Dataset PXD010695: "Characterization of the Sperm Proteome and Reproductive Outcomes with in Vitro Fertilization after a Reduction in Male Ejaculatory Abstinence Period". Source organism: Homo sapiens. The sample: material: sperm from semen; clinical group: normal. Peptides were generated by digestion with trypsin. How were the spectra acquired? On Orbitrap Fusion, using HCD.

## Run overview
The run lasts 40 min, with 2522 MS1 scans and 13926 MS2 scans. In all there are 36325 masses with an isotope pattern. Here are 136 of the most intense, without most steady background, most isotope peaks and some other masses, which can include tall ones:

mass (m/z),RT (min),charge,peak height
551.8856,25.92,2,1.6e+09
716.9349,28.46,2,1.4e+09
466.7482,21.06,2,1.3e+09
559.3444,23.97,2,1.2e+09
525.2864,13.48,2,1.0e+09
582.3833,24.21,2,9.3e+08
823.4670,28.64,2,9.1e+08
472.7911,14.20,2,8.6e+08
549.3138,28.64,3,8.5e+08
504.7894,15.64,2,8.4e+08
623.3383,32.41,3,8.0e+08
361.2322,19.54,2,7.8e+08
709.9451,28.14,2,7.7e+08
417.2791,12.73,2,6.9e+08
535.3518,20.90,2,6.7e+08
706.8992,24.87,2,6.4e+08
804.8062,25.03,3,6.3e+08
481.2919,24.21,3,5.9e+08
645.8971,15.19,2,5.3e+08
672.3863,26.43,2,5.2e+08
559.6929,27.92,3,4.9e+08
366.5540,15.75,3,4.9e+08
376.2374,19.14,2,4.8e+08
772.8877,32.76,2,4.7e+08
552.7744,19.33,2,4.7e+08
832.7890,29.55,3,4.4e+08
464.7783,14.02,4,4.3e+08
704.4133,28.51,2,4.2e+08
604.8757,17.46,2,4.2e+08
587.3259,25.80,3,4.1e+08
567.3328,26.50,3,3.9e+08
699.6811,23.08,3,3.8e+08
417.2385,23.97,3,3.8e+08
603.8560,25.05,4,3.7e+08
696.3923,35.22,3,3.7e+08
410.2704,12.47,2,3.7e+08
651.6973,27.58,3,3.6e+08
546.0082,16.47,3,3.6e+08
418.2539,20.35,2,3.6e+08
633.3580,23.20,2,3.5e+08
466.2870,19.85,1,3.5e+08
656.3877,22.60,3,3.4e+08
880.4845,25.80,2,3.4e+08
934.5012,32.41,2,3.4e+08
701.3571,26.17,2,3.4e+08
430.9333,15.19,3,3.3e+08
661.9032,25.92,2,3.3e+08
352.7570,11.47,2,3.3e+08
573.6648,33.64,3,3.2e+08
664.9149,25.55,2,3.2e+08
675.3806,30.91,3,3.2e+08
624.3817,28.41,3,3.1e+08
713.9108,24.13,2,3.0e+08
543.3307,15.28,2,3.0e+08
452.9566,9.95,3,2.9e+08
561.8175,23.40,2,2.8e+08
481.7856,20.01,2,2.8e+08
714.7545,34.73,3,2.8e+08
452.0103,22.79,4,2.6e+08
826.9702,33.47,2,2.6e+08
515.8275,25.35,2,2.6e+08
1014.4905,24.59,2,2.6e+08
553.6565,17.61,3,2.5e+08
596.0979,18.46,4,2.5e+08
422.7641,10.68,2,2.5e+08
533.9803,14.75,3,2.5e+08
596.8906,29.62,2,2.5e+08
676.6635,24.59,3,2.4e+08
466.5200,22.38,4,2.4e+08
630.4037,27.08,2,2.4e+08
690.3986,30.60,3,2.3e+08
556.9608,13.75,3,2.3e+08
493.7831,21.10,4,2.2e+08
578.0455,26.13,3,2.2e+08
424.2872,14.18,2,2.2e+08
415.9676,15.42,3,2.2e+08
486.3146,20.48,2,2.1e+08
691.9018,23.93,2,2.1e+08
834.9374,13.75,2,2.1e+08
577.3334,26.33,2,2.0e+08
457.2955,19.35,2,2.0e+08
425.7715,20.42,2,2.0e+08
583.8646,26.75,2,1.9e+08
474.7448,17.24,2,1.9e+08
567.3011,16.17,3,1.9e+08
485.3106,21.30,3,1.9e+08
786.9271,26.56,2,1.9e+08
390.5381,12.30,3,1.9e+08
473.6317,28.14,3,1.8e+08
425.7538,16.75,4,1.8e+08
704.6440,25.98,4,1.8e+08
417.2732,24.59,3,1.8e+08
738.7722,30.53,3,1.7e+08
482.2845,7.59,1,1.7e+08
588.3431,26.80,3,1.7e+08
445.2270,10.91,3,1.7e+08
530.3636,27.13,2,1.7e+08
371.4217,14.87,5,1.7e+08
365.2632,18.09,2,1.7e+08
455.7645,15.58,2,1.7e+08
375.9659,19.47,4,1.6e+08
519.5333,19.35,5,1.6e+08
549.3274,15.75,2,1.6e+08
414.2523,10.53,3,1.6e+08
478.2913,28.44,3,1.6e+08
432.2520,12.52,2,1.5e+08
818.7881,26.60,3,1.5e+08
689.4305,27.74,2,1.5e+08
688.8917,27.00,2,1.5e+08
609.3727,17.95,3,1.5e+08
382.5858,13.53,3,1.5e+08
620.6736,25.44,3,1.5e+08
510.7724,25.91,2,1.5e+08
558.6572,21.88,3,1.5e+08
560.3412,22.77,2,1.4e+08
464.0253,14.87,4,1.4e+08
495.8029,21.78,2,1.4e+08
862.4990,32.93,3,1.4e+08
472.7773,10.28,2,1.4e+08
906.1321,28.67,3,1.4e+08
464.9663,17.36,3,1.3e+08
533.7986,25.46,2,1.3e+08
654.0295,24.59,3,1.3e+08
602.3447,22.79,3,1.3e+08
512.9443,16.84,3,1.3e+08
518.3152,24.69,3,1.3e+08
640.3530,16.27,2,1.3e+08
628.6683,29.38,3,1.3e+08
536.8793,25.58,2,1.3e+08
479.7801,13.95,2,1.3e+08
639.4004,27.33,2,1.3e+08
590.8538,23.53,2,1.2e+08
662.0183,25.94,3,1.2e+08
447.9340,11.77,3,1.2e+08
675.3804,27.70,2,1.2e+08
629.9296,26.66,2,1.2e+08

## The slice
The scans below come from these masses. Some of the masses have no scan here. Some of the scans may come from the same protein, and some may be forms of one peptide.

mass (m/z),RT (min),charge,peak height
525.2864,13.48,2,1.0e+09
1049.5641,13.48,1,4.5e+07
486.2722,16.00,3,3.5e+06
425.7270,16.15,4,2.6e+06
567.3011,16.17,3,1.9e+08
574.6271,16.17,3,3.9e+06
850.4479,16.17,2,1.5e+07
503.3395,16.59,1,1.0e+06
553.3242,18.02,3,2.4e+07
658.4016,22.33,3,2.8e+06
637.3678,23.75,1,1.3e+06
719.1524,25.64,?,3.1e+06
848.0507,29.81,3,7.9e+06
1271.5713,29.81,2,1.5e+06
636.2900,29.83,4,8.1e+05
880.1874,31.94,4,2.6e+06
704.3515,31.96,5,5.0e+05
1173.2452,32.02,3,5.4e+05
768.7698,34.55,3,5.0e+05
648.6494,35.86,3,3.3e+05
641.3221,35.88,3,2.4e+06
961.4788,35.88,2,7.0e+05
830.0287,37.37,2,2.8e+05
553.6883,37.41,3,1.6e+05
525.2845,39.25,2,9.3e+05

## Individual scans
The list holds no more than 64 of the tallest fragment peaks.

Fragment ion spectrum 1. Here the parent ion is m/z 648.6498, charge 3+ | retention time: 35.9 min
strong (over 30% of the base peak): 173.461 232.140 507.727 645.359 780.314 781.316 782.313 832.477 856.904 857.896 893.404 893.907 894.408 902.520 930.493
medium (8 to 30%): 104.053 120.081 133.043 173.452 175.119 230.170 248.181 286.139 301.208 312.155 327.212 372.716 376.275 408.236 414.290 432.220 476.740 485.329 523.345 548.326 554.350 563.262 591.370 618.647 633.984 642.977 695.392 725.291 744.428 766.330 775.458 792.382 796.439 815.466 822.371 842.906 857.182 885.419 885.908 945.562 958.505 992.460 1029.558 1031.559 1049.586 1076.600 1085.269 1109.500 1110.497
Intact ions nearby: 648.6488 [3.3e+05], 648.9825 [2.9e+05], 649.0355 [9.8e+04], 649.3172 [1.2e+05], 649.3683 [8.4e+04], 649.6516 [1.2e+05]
Candidate: [+229.1629]-ALAC[+57.0215]VADVLGC[+57.0215]MAEGR plus a sodium ion in place of a proton (+21.982 Da), site not determined - 0.90
Protein: L-fucose kinase (FCSK, Q8N0W3)
Fragment matches: 104.053: imm(M), 133.043: imm(C(cam)), 175.119: y1, 230.170: intact tag, 232.140: y2, 301.208: b1, 414.290: b2, 432.220: y4, 485.329: b3, 563.262: y5, 642.977: precursor-NH3 3+, 645.359: b4, 744.428: b5, 780.314: y7, 815.466: b6, 822.371: y15 2+, 893.404: y8, 992.460: y9

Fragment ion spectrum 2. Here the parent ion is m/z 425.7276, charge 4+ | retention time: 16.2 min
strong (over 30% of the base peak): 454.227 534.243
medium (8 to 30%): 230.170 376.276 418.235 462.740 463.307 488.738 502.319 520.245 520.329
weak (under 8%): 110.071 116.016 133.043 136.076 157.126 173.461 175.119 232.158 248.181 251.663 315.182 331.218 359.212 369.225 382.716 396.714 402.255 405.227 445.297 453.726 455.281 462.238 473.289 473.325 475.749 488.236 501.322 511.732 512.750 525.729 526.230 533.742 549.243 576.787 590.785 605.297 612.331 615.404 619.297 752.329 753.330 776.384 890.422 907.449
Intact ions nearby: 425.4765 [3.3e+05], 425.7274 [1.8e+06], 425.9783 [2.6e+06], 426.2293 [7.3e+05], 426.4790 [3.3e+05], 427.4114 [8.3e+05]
Candidate: [+229.1629]-ENRYDC[+57.0215]LGSK[+229.1629] - 0.99
Protein: Outer dense fiber protein 1 (ODF1, Q14990)
Fragment matches: 133.043: imm(C(cam)), 136.076: imm(Y), 230.170: intact tag, 232.158: y2 2+, 251.663: y3-H2O 2+, 315.182: b3 2+, 331.218: a1, 359.212: b1, 376.276: y1, 396.714: b4 2+, 445.297: y2-H2O, 454.227: b5 2+, 463.307: y2, 502.319: y3-H2O, 520.329: y3, 525.729: b6-NH3 2+, 526.230: b6-NH3 2+ M+1, 534.243: b6 2+, 549.243: int(NRYD), 590.785: b7 2+, 612.331: b3-NH3, 615.404: y4-H2O, 619.297: b8 2+, 890.422: b5-NH3, 907.449: b5

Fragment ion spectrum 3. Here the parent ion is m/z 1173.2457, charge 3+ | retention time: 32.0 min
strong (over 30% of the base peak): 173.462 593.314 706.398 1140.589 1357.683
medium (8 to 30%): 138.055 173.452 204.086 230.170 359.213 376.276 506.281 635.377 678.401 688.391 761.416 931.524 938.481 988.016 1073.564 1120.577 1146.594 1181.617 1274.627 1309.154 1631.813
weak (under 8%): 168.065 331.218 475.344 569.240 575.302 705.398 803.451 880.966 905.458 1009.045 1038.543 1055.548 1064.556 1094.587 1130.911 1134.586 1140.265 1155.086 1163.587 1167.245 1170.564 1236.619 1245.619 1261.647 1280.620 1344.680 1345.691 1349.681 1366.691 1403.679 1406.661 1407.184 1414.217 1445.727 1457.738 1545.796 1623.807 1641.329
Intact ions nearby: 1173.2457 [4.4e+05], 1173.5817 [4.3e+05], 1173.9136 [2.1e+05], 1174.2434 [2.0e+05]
Candidate: [+229.1629]-EFSLPPC[+57.0215]VDEK[+229.1629]DVTYSYGLGS[+79.9663]C[+57.0215]VK[+229.1629] - 0.95
Protein: Outer dense fiber protein 1 (ODF1, Q14990)
Fragment matches: 230.170: intact tag, 331.218: a1, 359.213: b1, 376.276: y1, 475.344: y2, 506.281: b2, 569.240: int(PPC[+57.0215]VD), 575.302: b3-H2O, 593.314: b3, 635.377: y3, 678.401: a4, 688.391: b4-H2O, 706.398: b4, 761.416: y5-H3PO4, 803.451: b5, 880.966: b11 2+, 931.524: y7-H3PO4, 938.481: b12 2+, 988.016: b13 2+, 1009.045: y14-H3PO4 2+, 1038.543: b14 2+, 1073.564: y15-H3PO4 2+, 1094.587: y8-H3PO4, 1140.589: precursor-H3PO4 3+, 1163.587: b16 2+, 1167.245: precursor-H2O 3+, 1181.617: y9-H3PO4, 1274.627: b9, 1309.154: y19-H3PO4 2+, 1344.680: y10-H3PO4, 1345.691: y10-H3PO4 M+1, 1349.681: b20-H2O 2+, 1357.683: y20-H3PO4 2+, 1403.679: b10, 1406.661: y20 2+, 1414.217: y21-H3PO4 2+, 1445.727: y11-H3PO4, 1457.738: y22-H3PO4 2+

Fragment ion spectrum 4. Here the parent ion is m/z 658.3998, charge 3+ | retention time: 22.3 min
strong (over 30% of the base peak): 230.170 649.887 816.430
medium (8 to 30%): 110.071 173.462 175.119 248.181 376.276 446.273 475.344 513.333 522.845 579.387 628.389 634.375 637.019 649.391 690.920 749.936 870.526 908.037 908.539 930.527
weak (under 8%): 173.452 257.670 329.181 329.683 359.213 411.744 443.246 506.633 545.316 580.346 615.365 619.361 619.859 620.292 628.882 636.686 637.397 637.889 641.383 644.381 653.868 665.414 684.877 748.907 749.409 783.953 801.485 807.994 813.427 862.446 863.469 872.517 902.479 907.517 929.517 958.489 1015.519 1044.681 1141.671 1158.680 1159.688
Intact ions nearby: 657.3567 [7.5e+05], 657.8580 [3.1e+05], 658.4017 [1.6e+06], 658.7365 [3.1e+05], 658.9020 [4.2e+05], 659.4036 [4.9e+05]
Candidate: [+229.1629]-ESVVGDIPK[+229.1629]DVK[+229.1629] - 0.99
Protein: Leucine-rich repeat transmembrane protein CCDC168 (CCDC168, Q8NDH2)
Fragment matches: 230.170: intact tag, 359.213: b1, 376.276: y1, 475.344: y2, 522.845: y5 2+, 545.316: b3, 579.387: y6 2+, 628.389: y7-NH3 2+, 644.381: b4, 665.414: y8 2+, 749.936: b10 2+, 807.994: y11 2+, 816.430: b6, 929.517: b7, 1044.681: y5

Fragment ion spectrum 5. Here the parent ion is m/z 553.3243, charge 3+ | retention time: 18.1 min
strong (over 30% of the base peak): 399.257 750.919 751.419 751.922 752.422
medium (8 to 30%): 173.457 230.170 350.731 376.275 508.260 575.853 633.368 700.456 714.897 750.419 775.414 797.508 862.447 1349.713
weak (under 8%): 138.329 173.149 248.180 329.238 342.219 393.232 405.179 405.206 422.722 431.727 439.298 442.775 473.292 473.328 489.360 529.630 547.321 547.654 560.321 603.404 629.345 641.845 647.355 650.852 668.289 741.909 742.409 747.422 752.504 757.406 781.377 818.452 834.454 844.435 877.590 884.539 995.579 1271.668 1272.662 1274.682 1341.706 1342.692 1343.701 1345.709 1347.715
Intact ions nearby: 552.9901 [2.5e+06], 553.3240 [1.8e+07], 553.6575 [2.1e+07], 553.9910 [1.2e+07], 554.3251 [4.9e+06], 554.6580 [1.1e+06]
Candidate: [+229.1629]-YDC[+57.0215]LGSK[+229.1629]K[+229.1629] - 0.90
Protein: Outer dense fiber protein 1 (ODF1, Q14990)
Fragment matches: 230.170: intact tag, 376.275: y1, 393.232: b1, 439.298: y4 2+, 508.260: b2, 547.321: precursor-H2O 3+, 547.654: precursor-H2O 3+ M+1, 575.853: y6 2+, 633.368: y7 2+, 641.845: b7 2+, 668.289: b3, 781.377: b4, 877.590: y4
Looks chimeric with: [+229.1629]-VSGSSQSPPNLK[+229.1629]/3 at m/z 553.66, with 473.292: b3, 489.360: y2, 560.321: b4, 603.404: y3, 647.355: b5, 700.456: y4, 775.414: b6, 797.508: y5, 862.447: b7, 884.539: y6

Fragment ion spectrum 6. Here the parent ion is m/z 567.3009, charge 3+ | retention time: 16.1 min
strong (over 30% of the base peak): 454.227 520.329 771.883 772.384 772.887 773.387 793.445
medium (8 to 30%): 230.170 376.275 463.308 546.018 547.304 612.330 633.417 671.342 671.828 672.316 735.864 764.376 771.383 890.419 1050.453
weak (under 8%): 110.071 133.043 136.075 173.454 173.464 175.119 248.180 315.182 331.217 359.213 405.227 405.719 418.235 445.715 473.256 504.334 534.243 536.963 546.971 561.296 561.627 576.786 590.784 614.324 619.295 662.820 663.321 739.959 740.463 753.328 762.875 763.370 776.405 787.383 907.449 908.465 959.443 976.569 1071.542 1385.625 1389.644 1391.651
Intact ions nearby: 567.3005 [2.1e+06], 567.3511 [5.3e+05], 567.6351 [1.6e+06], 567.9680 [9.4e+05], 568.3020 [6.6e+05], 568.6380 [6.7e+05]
The same neutral mass as scan 2, in a different charge state and at about the same time. Shared peaks include scan 2's b5, b5 2+, b6 2+, b7 2+, b8 2+, y1, y2 and y3.
Candidate: [+229.1629]-ENRYDC[+57.0215]LGSK[+229.1629] - 0.99
Protein: Outer dense fiber protein 1 (ODF1, Q14990)
Fragment matches: 133.043: imm(C(cam)), 136.075: imm(Y), 230.170: intact tag, 315.182: b3 2+, 331.217: a1, 359.213: b1, 376.275: y1, 445.715: b5-NH3 2+, 454.227: b5 2+, 463.308: y2, 473.256: b2, 520.329: y3, 534.243: b6 2+, 561.296: precursor-H2O 3+, 561.627: precursor-NH3 3+, 590.784: b7 2+, 612.330: b3-NH3, 614.324: y8 2+, 619.295: b8 2+, 633.417: y4, 671.342: y9 2+, 793.445: y5, 890.419: b5-NH3, 907.449: b5, 908.465: y6, 1050.453: b6-NH3, 1071.542: y7

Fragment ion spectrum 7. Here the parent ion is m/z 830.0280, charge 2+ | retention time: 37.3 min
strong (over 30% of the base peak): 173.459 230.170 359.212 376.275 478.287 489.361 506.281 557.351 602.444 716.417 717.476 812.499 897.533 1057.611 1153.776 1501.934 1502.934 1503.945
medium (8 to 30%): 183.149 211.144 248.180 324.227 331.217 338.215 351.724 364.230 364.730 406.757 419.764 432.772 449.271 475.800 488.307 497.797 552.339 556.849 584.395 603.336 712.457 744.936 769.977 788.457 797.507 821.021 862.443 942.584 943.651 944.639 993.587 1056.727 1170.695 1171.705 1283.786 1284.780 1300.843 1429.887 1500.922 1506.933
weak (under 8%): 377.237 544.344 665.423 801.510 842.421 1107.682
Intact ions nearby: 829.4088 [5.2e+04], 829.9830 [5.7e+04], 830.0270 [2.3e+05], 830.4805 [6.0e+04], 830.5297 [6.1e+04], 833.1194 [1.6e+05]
Candidate: [+229.1629]-EFPLLLDIIK[+229.1629] - 0.99
Protein: Leucine-rich repeat transmembrane protein CCDC168 (CCDC168, Q8NDH2)
Fragment matches: 183.149: int(PL-CO), 211.144: int(PL), 230.170: intact tag, 324.227: int(PLL), 331.217: a1, 359.212: b1, 376.275: y1, 478.287: a2, 489.361: y2, 506.281: b2, 552.339: int(PLLLD), 602.444: y3, 603.336: b3, 665.423: int(PLLLDI), 716.417: b4, 717.476: y4, 821.021: precursor-H2O 2+, 942.584: b6, 1056.727: y7, 1057.611: b7, 1153.776: y8, 1170.695: b8, 1171.705: b8 M+1, 1283.786: b9, 1284.780: b9 M+1, 1300.843: y9

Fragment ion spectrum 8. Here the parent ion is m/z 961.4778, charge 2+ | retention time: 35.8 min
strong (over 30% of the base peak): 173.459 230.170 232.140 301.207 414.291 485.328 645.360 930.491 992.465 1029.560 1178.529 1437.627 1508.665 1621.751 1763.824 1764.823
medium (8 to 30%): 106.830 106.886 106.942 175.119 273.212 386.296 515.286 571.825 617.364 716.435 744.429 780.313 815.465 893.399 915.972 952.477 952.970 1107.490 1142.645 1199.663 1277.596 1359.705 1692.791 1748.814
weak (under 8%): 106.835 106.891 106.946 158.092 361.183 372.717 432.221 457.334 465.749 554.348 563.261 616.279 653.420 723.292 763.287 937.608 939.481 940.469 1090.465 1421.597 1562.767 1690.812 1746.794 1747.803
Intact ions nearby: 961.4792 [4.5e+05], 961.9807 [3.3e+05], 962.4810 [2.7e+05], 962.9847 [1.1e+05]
Relative to scan 1, the neutral mass is about 21.99 Da lighter. Recurring here: scan 1's b6, y1, y2, y4, y5, y7, y8 and y9.
Candidate: [+229.1629]-ALAC[+57.0215]VADVLGC[+57.0215]MAEGR - 0.99
Protein: L-fucose kinase (FCSK, Q8N0W3)
Fragment matches: 158.092: y1-NH3, 175.119: y1, 230.170: intact tag, 232.140: y2, 273.212: a1, 301.207: b1, 361.183: y3, 386.296: a2, 414.291: b2, 432.221: y4, 457.334: a3, 485.328: b3, 563.261: y5, 617.364: a4, 645.360: b4, 716.435: a5, 723.292: y6, 744.429: b5, 763.287: y7-NH3, 780.313: y7, 815.465: b6, 893.399: y8, 930.491: b7, 952.477: precursor-H2O 2+, 952.970: precursor-NH3 2+, 992.465: y9, 1029.560: b8, 1090.465: y10-NH3, 1107.490: y10, 1142.645: b9, 1178.529: y11, 1199.663: b10, 1277.596: y12, 1359.705: b11, 1437.627: y13, 1508.665: y14, 1621.751: y15, 1690.812: b14

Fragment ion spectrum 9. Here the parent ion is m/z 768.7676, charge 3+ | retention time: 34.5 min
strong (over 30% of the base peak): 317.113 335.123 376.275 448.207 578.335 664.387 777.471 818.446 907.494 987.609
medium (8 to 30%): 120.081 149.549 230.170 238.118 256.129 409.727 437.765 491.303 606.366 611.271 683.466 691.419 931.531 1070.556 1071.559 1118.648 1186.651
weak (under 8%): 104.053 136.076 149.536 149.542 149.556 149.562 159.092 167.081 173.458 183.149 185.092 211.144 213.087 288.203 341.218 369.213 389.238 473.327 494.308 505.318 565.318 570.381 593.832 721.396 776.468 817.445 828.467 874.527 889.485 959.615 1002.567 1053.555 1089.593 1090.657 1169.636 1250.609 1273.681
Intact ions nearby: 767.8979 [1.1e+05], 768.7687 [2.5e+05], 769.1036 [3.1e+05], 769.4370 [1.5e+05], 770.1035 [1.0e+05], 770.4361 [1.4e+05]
Candidate: [+229.1629]-TSFVLPLMPSALPDTEK[+229.1629] - 0.99
Protein: Leucine-rich repeat transmembrane protein CCDC168 (CCDC168, Q8NDH2)
Fragment matches: 104.053: imm(M), 120.081: imm(F), 167.081: int(PS-H2O), 183.149: int(LP-CO), 185.092: int(PS), 211.144: int(LP), 213.087: int(PD), 230.170: intact tag, 238.118: int(PSA-H2O), 256.129: int(PSA), 369.213: int(PSAL), 376.275: y1, 409.727: y5 2+, 505.318: y2, 565.318: b3, 593.832: y9 2+, 606.366: y3, 664.387: b4, 721.396: y4, 777.471: b5, 818.446: y5, 874.527: b6, 931.531: y6, 959.615: a7, 987.609: b7, 1002.567: y7, 1089.593: y8, 1090.657: a8, 1118.648: b8, 1169.636: y9-NH3, 1186.651: y9

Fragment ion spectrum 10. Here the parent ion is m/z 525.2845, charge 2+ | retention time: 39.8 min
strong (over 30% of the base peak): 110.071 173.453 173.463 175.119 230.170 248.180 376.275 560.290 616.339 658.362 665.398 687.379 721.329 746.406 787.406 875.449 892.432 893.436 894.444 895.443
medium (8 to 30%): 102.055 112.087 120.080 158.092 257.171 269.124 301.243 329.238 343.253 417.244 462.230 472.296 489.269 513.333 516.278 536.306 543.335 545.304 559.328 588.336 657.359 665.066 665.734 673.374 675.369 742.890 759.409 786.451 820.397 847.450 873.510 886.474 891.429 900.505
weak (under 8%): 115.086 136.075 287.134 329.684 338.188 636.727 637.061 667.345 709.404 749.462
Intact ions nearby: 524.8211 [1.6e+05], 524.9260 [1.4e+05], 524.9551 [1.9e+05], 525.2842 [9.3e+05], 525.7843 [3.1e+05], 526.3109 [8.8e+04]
Candidate: [+229.1629]-VC[+57.0215]VSAER - 0.98
Protein: Outer dense fiber protein 1 (ODF1, Q14990)
Fragment matches: 102.055: imm(E), 112.087: imm(R-NH3), 158.092: y1-NH3, 175.119: y1, 230.170: intact tag, 287.134: y2-NH3, 301.243: a1, 329.238: b1, 462.230: y4, 489.269: b2, 516.278: precursor-H2O 2+, 588.336: b3, 657.359: b4-H2O, 675.369: b4, 721.329: y6, 746.406: b5, 847.450: a6, 875.449: b6

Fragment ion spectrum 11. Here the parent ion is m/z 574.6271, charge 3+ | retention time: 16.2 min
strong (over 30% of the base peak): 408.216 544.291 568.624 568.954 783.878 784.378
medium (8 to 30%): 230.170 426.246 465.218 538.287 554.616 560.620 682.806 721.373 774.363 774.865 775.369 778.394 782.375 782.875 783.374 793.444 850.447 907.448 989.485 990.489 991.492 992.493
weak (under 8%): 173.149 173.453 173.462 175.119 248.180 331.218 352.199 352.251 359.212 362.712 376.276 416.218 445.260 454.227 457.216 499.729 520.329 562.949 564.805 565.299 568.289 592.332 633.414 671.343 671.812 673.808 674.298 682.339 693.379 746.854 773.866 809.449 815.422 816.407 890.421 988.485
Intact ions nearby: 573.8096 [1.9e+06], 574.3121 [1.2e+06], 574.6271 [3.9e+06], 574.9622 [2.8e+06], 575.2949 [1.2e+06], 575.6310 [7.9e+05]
Candidate: [+229.1629]-ENRYDC[+57.0215]LGSK[+229.1629], carrying a sodium ion in place of a proton (+21.982 Da) at an undetermined site - 0.35
Protein: Outer dense fiber protein 1 (ODF1, Q14990), if the peptide is right
Fragment matches: 230.170: intact tag, 331.218: a1, 359.212: b1, 376.276: y1, 445.260: a2, 457.216: y6-NH3 2+, 465.218: b5 2+, 520.329: y3, 568.624: precursor-H2O 3+, 568.954: precursor-NH3 3+, 633.414: y4, 673.808: b9 2+, 682.339: y9 2+, 793.444: y5

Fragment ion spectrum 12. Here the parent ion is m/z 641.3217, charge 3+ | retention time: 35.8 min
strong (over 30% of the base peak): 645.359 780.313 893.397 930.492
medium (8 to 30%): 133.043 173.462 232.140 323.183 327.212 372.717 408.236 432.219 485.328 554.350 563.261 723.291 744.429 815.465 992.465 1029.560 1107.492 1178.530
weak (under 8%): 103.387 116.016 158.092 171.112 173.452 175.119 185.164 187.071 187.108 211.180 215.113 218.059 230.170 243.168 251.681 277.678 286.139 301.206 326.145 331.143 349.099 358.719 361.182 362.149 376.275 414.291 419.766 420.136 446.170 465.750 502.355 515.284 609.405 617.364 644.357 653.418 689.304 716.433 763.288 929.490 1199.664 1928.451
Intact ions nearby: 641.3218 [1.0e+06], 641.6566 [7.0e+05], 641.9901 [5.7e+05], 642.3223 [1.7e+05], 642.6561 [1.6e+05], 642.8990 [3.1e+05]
The same neutral mass as scan 8, at another charge and at about the same time. Recurring here: scan 8's y4, y5, y6, y7, y8, y9, y10 and y11.
Candidate: [+229.1629]-ALAC[+57.0215]VADVLGC[+57.0215]MAEGR - 0.99
Protein: L-fucose kinase (FCSK, Q8N0W3)
Fragment matches: 133.043: imm(C(cam)), 158.092: y1-NH3, 171.112: int(VA), 175.119: y1, 187.071: int(AD), 215.113: y2-NH3, 218.059: int(GC[+57.0215]), 230.170: intact tag, 232.140: y2, 286.139: int(VAD), 301.206: b1, 331.143: int(AC[+57.0215]V), 349.099: int(GC[+57.0215]M), 361.182: y3, 362.149: y6 2+, 414.291: b2, 420.136: int(GC[+57.0215]MA), 432.219: y4, 446.170: int(C[+57.0215]VAD), 485.328: b3, 563.261: y5, 617.364: a4, 645.359: b4, 716.433: a5, 723.291: y6, 744.429: b5, 763.288: y7-NH3, 780.313: y7, 815.465: b6, 893.397: y8, 930.492: b7, 992.465: y9, 1029.560: b8, 1107.492: y10, 1178.530: y11, 1199.664: b10

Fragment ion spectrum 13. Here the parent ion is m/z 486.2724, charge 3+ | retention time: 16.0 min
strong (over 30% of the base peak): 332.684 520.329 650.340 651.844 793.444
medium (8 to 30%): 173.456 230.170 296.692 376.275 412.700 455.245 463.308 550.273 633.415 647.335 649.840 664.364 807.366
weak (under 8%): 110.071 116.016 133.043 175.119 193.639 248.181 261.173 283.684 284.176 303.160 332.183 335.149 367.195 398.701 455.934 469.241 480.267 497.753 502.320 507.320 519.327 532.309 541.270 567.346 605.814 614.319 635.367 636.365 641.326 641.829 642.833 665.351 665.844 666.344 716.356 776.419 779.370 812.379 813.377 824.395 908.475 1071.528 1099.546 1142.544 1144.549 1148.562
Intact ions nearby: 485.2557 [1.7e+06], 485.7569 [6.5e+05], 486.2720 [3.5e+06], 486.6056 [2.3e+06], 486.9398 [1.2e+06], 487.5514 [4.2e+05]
Compared with scan 6, this peptide measures about 243.09 Da lighter. The peaks in common include that scan's y1, y2, y3, y4, y5, y6 and y7. Shifted by that mass, divided by the ion's charge: that scan's b3 2+ to 193.639 (b1 2+ here), b5 to 664.364 (b3 here), b5 2+ to 332.684 (b3 2+ here), b6 2+ to 412.700 (b4 2+ here), b7 2+ to 469.241 (b5 2+ here).
Candidate: [+229.1629]-RYDC[+57.0215]LGSK[+229.1629] - 0.99
Protein: Outer dense fiber protein 1 (ODF1, Q14990)
Fragment matches: 133.043: imm(C(cam)), 193.639: b1 2+, 230.170: intact tag, 332.684: b3 2+, 376.275: y1, 412.700: b4 2+, 463.308: y2, 469.241: b5 2+, 480.267: precursor-H2O 3+, 497.753: b6 2+, 502.320: y3-H2O, 520.329: y3, 532.309: b2-NH3, 541.270: b7 2+, 633.415: y4, 636.365: a3, 647.335: b3-NH3, 664.364: b3, 776.419: y5-NH3, 793.444: y5, 807.366: b4-NH3, 824.395: b4, 908.475: y6, 1071.528: y7

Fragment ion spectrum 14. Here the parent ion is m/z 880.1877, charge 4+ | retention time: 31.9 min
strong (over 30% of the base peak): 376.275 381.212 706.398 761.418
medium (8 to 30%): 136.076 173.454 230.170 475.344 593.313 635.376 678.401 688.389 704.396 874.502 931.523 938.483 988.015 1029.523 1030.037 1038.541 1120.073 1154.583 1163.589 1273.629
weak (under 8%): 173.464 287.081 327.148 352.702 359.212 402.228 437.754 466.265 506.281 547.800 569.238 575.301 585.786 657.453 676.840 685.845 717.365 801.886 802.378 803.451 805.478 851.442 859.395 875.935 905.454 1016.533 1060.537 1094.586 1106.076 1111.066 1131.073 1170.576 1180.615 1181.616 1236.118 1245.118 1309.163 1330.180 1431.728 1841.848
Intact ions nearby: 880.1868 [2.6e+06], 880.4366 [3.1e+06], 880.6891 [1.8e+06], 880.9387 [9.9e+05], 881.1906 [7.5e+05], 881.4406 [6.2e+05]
Same neutral mass as scan 3, in a different charge state and at about the same time. Recurring here: scan 3's b5, b12 2+, b13 2+, b14 2+, b16 2+, y1, y2 and y3.
Candidate: [+229.1629]-EFSLPPC[+57.0215]VDEK[+229.1629]DVTYSYGLGS[+79.9663]C[+57.0215]VK[+229.1629] - 0.99
Protein: Outer dense fiber protein 1 (ODF1, Q14990)
Fragment matches: 136.076: imm(Y), 230.170: intact tag, 352.702: y4-H3PO4 2+, 359.212: b1, 376.275: y1, 381.212: y5-H3PO4 2+, 437.754: y6-H3PO4 2+, 466.265: y7-H3PO4 2+, 475.344: y2, 506.281: b2, 547.800: y8-H3PO4 2+, 569.238: int(PPC[+57.0215]VD), 575.301: b3-H2O, 593.313: b3, 635.376: y3, 678.401: a4, 688.389: b4-H2O, 704.396: y4-H3PO4, 706.398: b4, 717.365: int(DEK[+229.1629]D), 761.418: y5-H3PO4, 802.378: y4, 803.451: b5, 859.395: y5, 874.502: y6-H3PO4, 875.935: precursor-NH3 4+, 931.523: y7-H3PO4, 938.483: b12 2+, 988.015: b13 2+, 1038.541: b14 2+, 1060.537: b7, 1094.586: y8-H3PO4, 1111.066: b15-H2O 2+, 1120.073: b15 2+, 1131.073: y16-H3PO4 2+, 1154.583: b16-H2O 2+, 1163.589: b16 2+, 1180.615: y17-H3PO4 2+, 1181.616: y9-H3PO4, 1236.118: b17-H2O 2+, 1245.118: b17 2+, 1273.629: b18 2+, 1309.163: y19-H3PO4 2+, 1330.180: b19 2+

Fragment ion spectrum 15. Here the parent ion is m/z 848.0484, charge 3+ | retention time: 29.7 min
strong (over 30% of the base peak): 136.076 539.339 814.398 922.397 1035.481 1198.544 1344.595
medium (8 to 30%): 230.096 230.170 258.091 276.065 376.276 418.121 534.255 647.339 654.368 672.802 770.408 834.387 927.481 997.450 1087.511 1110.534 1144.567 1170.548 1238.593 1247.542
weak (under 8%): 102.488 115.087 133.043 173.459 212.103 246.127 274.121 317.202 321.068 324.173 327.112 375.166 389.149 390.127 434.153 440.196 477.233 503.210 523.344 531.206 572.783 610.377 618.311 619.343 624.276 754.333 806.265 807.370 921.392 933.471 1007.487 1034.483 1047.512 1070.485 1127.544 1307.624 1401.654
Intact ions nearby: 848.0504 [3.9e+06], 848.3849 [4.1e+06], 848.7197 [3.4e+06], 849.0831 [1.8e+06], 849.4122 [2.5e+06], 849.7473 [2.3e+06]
Candidate: [+229.1629]-SC[+57.0215]GLC[+57.0215]DLYPC[+57.0215]C[+57.0215]LC[+57.0215]DYK[+229.1629] - 0.99
Protein: Outer dense fiber protein 1 (ODF1, Q14990)
Fragment matches: 133.043: imm(C(cam)), 136.076: imm(Y), 230.096: int(PC[+57.0215]-CO), 230.170: intact tag, 246.127: int(LC[+57.0215]-CO), 258.091: int(PC[+57.0215]), 274.121: int(LC[+57.0215]), 276.065: int(C[+57.0215]D), 317.202: b1, 321.068: int(C[+57.0215]C[+57.0215]), 376.276: y1, 389.149: int(LC[+57.0215]D), 418.121: int(PC[+57.0215]C[+57.0215]), 434.153: int(C[+57.0215]C[+57.0215]L), 477.233: b2, 531.206: int(PC[+57.0215]C[+57.0215]L), 534.255: b3, 539.339: y2, 619.343: a4, 624.276: y7 2+, 647.339: b4, 654.368: y3, 672.802: y8 2+, 754.333: y9 2+, 806.265: int(PC[+57.0215]C[+57.0215]LC[+57.0215]D), 807.370: b5, 814.398: y4, 922.397: b6, 927.481: y5, 1007.487: a7, 1035.481: b7, 1070.485: y6-NH3, 1087.511: y6, 1170.548: a8, 1198.544: b8, 1247.542: y7, 1344.595: y8

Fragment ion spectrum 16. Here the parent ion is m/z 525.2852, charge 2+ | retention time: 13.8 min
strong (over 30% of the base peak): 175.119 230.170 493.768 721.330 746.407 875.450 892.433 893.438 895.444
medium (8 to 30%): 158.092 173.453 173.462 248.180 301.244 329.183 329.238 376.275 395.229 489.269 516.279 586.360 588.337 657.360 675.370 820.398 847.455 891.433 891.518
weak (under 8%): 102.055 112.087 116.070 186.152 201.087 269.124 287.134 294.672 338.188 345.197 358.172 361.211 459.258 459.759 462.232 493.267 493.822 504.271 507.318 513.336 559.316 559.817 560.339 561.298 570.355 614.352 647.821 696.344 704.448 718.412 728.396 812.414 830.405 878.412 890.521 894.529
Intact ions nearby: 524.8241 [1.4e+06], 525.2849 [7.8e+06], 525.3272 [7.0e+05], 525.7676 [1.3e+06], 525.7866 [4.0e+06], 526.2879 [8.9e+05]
The same precursor as scan 10, but 26 min earlier. The peaks in common include scan 10's b2, b3, b4, b5, b6, y1, y4 and y6.
Candidate: [+229.1629]-VC[+57.0215]VSAER - 0.99
Protein: Outer dense fiber protein 1 (ODF1, Q14990)
Fragment matches: 102.055: imm(E), 112.087: imm(R-NH3), 158.092: y1-NH3, 175.119: y1, 230.170: intact tag, 287.134: y2-NH3, 301.244: a1, 329.238: b1, 358.172: y3-NH3, 462.232: y4, 489.269: b2, 516.279: precursor-H2O 2+, 560.339: a3, 561.298: y5, 588.337: b3, 657.360: b4-H2O, 675.370: b4, 718.412: a5, 721.330: y6, 728.396: b5-H2O, 746.407: b5, 847.455: a6, 875.450: b6

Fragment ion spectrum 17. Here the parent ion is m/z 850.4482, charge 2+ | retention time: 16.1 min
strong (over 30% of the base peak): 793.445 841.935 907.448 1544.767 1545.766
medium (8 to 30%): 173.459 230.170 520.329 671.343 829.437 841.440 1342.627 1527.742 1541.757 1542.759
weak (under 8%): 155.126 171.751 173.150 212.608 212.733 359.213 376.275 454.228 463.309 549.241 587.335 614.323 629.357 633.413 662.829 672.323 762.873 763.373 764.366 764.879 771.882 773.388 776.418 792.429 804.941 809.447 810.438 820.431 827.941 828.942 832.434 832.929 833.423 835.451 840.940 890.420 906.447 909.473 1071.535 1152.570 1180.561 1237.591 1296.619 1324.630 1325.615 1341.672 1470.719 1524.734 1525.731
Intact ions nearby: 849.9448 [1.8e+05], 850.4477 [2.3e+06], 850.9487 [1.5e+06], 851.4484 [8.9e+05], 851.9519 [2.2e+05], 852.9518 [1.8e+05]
Same neutral mass as scan 2, at another charge and at about the same time. The peaks in common include scan 2's b1, b5, b5 2+, y1, y2 and y3.
Candidate: [+229.1629]-ENRYDC[+57.0215]LGSK[+229.1629] - 0.99
Protein: Outer dense fiber protein 1 (ODF1, Q14990)
Fragment matches: 230.170: intact tag, 359.213: b1, 376.275: y1, 454.228: b5 2+, 463.309: y2, 520.329: y3, 549.241: int(NRYD), 614.323: y8 2+, 629.357: b3, 633.413: y4, 662.829: y9-NH3 2+, 671.343: y9 2+, 776.418: y5-NH3, 793.445: y5, 841.440: precursor-H2O 2+, 841.935: precursor-NH3 2+, 890.420: b5-NH3, 907.448: b5, 1071.535: y7, 1152.570: a7, 1180.561: b7, 1237.591: b8, 1341.672: y9

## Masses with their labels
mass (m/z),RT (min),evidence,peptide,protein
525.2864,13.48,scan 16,[+229.1629]-VC[+57.0215]VSAER,ODF1
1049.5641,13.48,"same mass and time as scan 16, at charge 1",[+229.1629]-VC[+57.0215]VSAER,ODF1
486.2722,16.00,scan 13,[+229.1629]-RYDC[+57.0215]LGSK[+229.1629],ODF1
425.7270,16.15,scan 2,[+229.1629]-ENRYDC[+57.0215]LGSK[+229.1629],ODF1
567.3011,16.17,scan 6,[+229.1629]-ENRYDC[+57.0215]LGSK[+229.1629],ODF1
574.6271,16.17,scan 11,"[+229.1629]-ENRYDC[+57.0215]LGSK[+229.1629] plus a sodium ion in place of a proton (+21.982 Da), site not determined (only a guess)","ODF1, if the peptide is right"
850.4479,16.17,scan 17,[+229.1629]-ENRYDC[+57.0215]LGSK[+229.1629],ODF1
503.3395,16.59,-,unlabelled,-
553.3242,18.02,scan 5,[+229.1629]-YDC[+57.0215]LGSK[+229.1629]K[+229.1629],ODF1
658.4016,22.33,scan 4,[+229.1629]-ESVVGDIPK[+229.1629]DVK[+229.1629],CCDC168
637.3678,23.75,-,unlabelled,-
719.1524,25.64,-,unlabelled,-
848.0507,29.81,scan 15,[+229.1629]-SC[+57.0215]GLC[+57.0215]DLYPC[+57.0215]C[+57.0215]LC[+57.0215]DYK[+229.1629],ODF1
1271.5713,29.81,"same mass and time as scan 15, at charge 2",[+229.1629]-SC[+57.0215]GLC[+57.0215]DLYPC[+57.0215]C[+57.0215]LC[+57.0215]DYK[+229.1629],ODF1
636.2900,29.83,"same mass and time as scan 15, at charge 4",[+229.1629]-SC[+57.0215]GLC[+57.0215]DLYPC[+57.0215]C[+57.0215]LC[+57.0215]DYK[+229.1629],ODF1
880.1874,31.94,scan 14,[+229.1629]-EFSLPPC[+57.0215]VDEK[+229.1629]DVTYSYGLGS[+79.9663]C[+57.0215]VK[+229.1629],ODF1
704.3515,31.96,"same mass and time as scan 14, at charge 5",[+229.1629]-EFSLPPC[+57.0215]VDEK[+229.1629]DVTYSYGLGS[+79.9663]C[+57.0215]VK[+229.1629],ODF1
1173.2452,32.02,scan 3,[+229.1629]-EFSLPPC[+57.0215]VDEK[+229.1629]DVTYSYGLGS[+79.9663]C[+57.0215]VK[+229.1629],ODF1
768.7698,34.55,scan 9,[+229.1629]-TSFVLPLMPSALPDTEK[+229.1629],CCDC168
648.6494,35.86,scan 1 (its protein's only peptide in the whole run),"[+229.1629]-ALAC[+57.0215]VADVLGC[+57.0215]MAEGR and a sodium ion in place of a proton (+21.982 Da), position not fixed by the fragments",FCSK (rests on one peptide)
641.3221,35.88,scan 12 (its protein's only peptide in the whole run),[+229.1629]-ALAC[+57.0215]VADVLGC[+57.0215]MAEGR,FCSK (rests on one peptide)
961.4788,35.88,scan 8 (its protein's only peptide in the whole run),[+229.1629]-ALAC[+57.0215]VADVLGC[+57.0215]MAEGR,FCSK (rests on one peptide)
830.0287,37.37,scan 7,[+229.1629]-EFPLLLDIIK[+229.1629],CCDC168
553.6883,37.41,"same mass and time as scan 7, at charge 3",[+229.1629]-EFPLLLDIIK[+229.1629],CCDC168
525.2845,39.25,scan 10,[+229.1629]-VC[+57.0215]VSAER,ODF1

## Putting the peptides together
- Scans 2, 3, 5, 6, 10, 13, 14, 15, 16 and 17: 6 peptides of Outer dense fiber protein 1 (ODF1, Q14990). These scans cover residues 64-79, 148-165 and 174-197 of its 250 residues. Scan 11 may belong here too.
- Scans 4, 7 and 9: 3 peptides of Leucine-rich repeat transmembrane protein CCDC168 (CCDC168, Q8NDH2). These scans cover residues 3696-3705, 5347-5358 and 5456-5472 of its 7081 residues.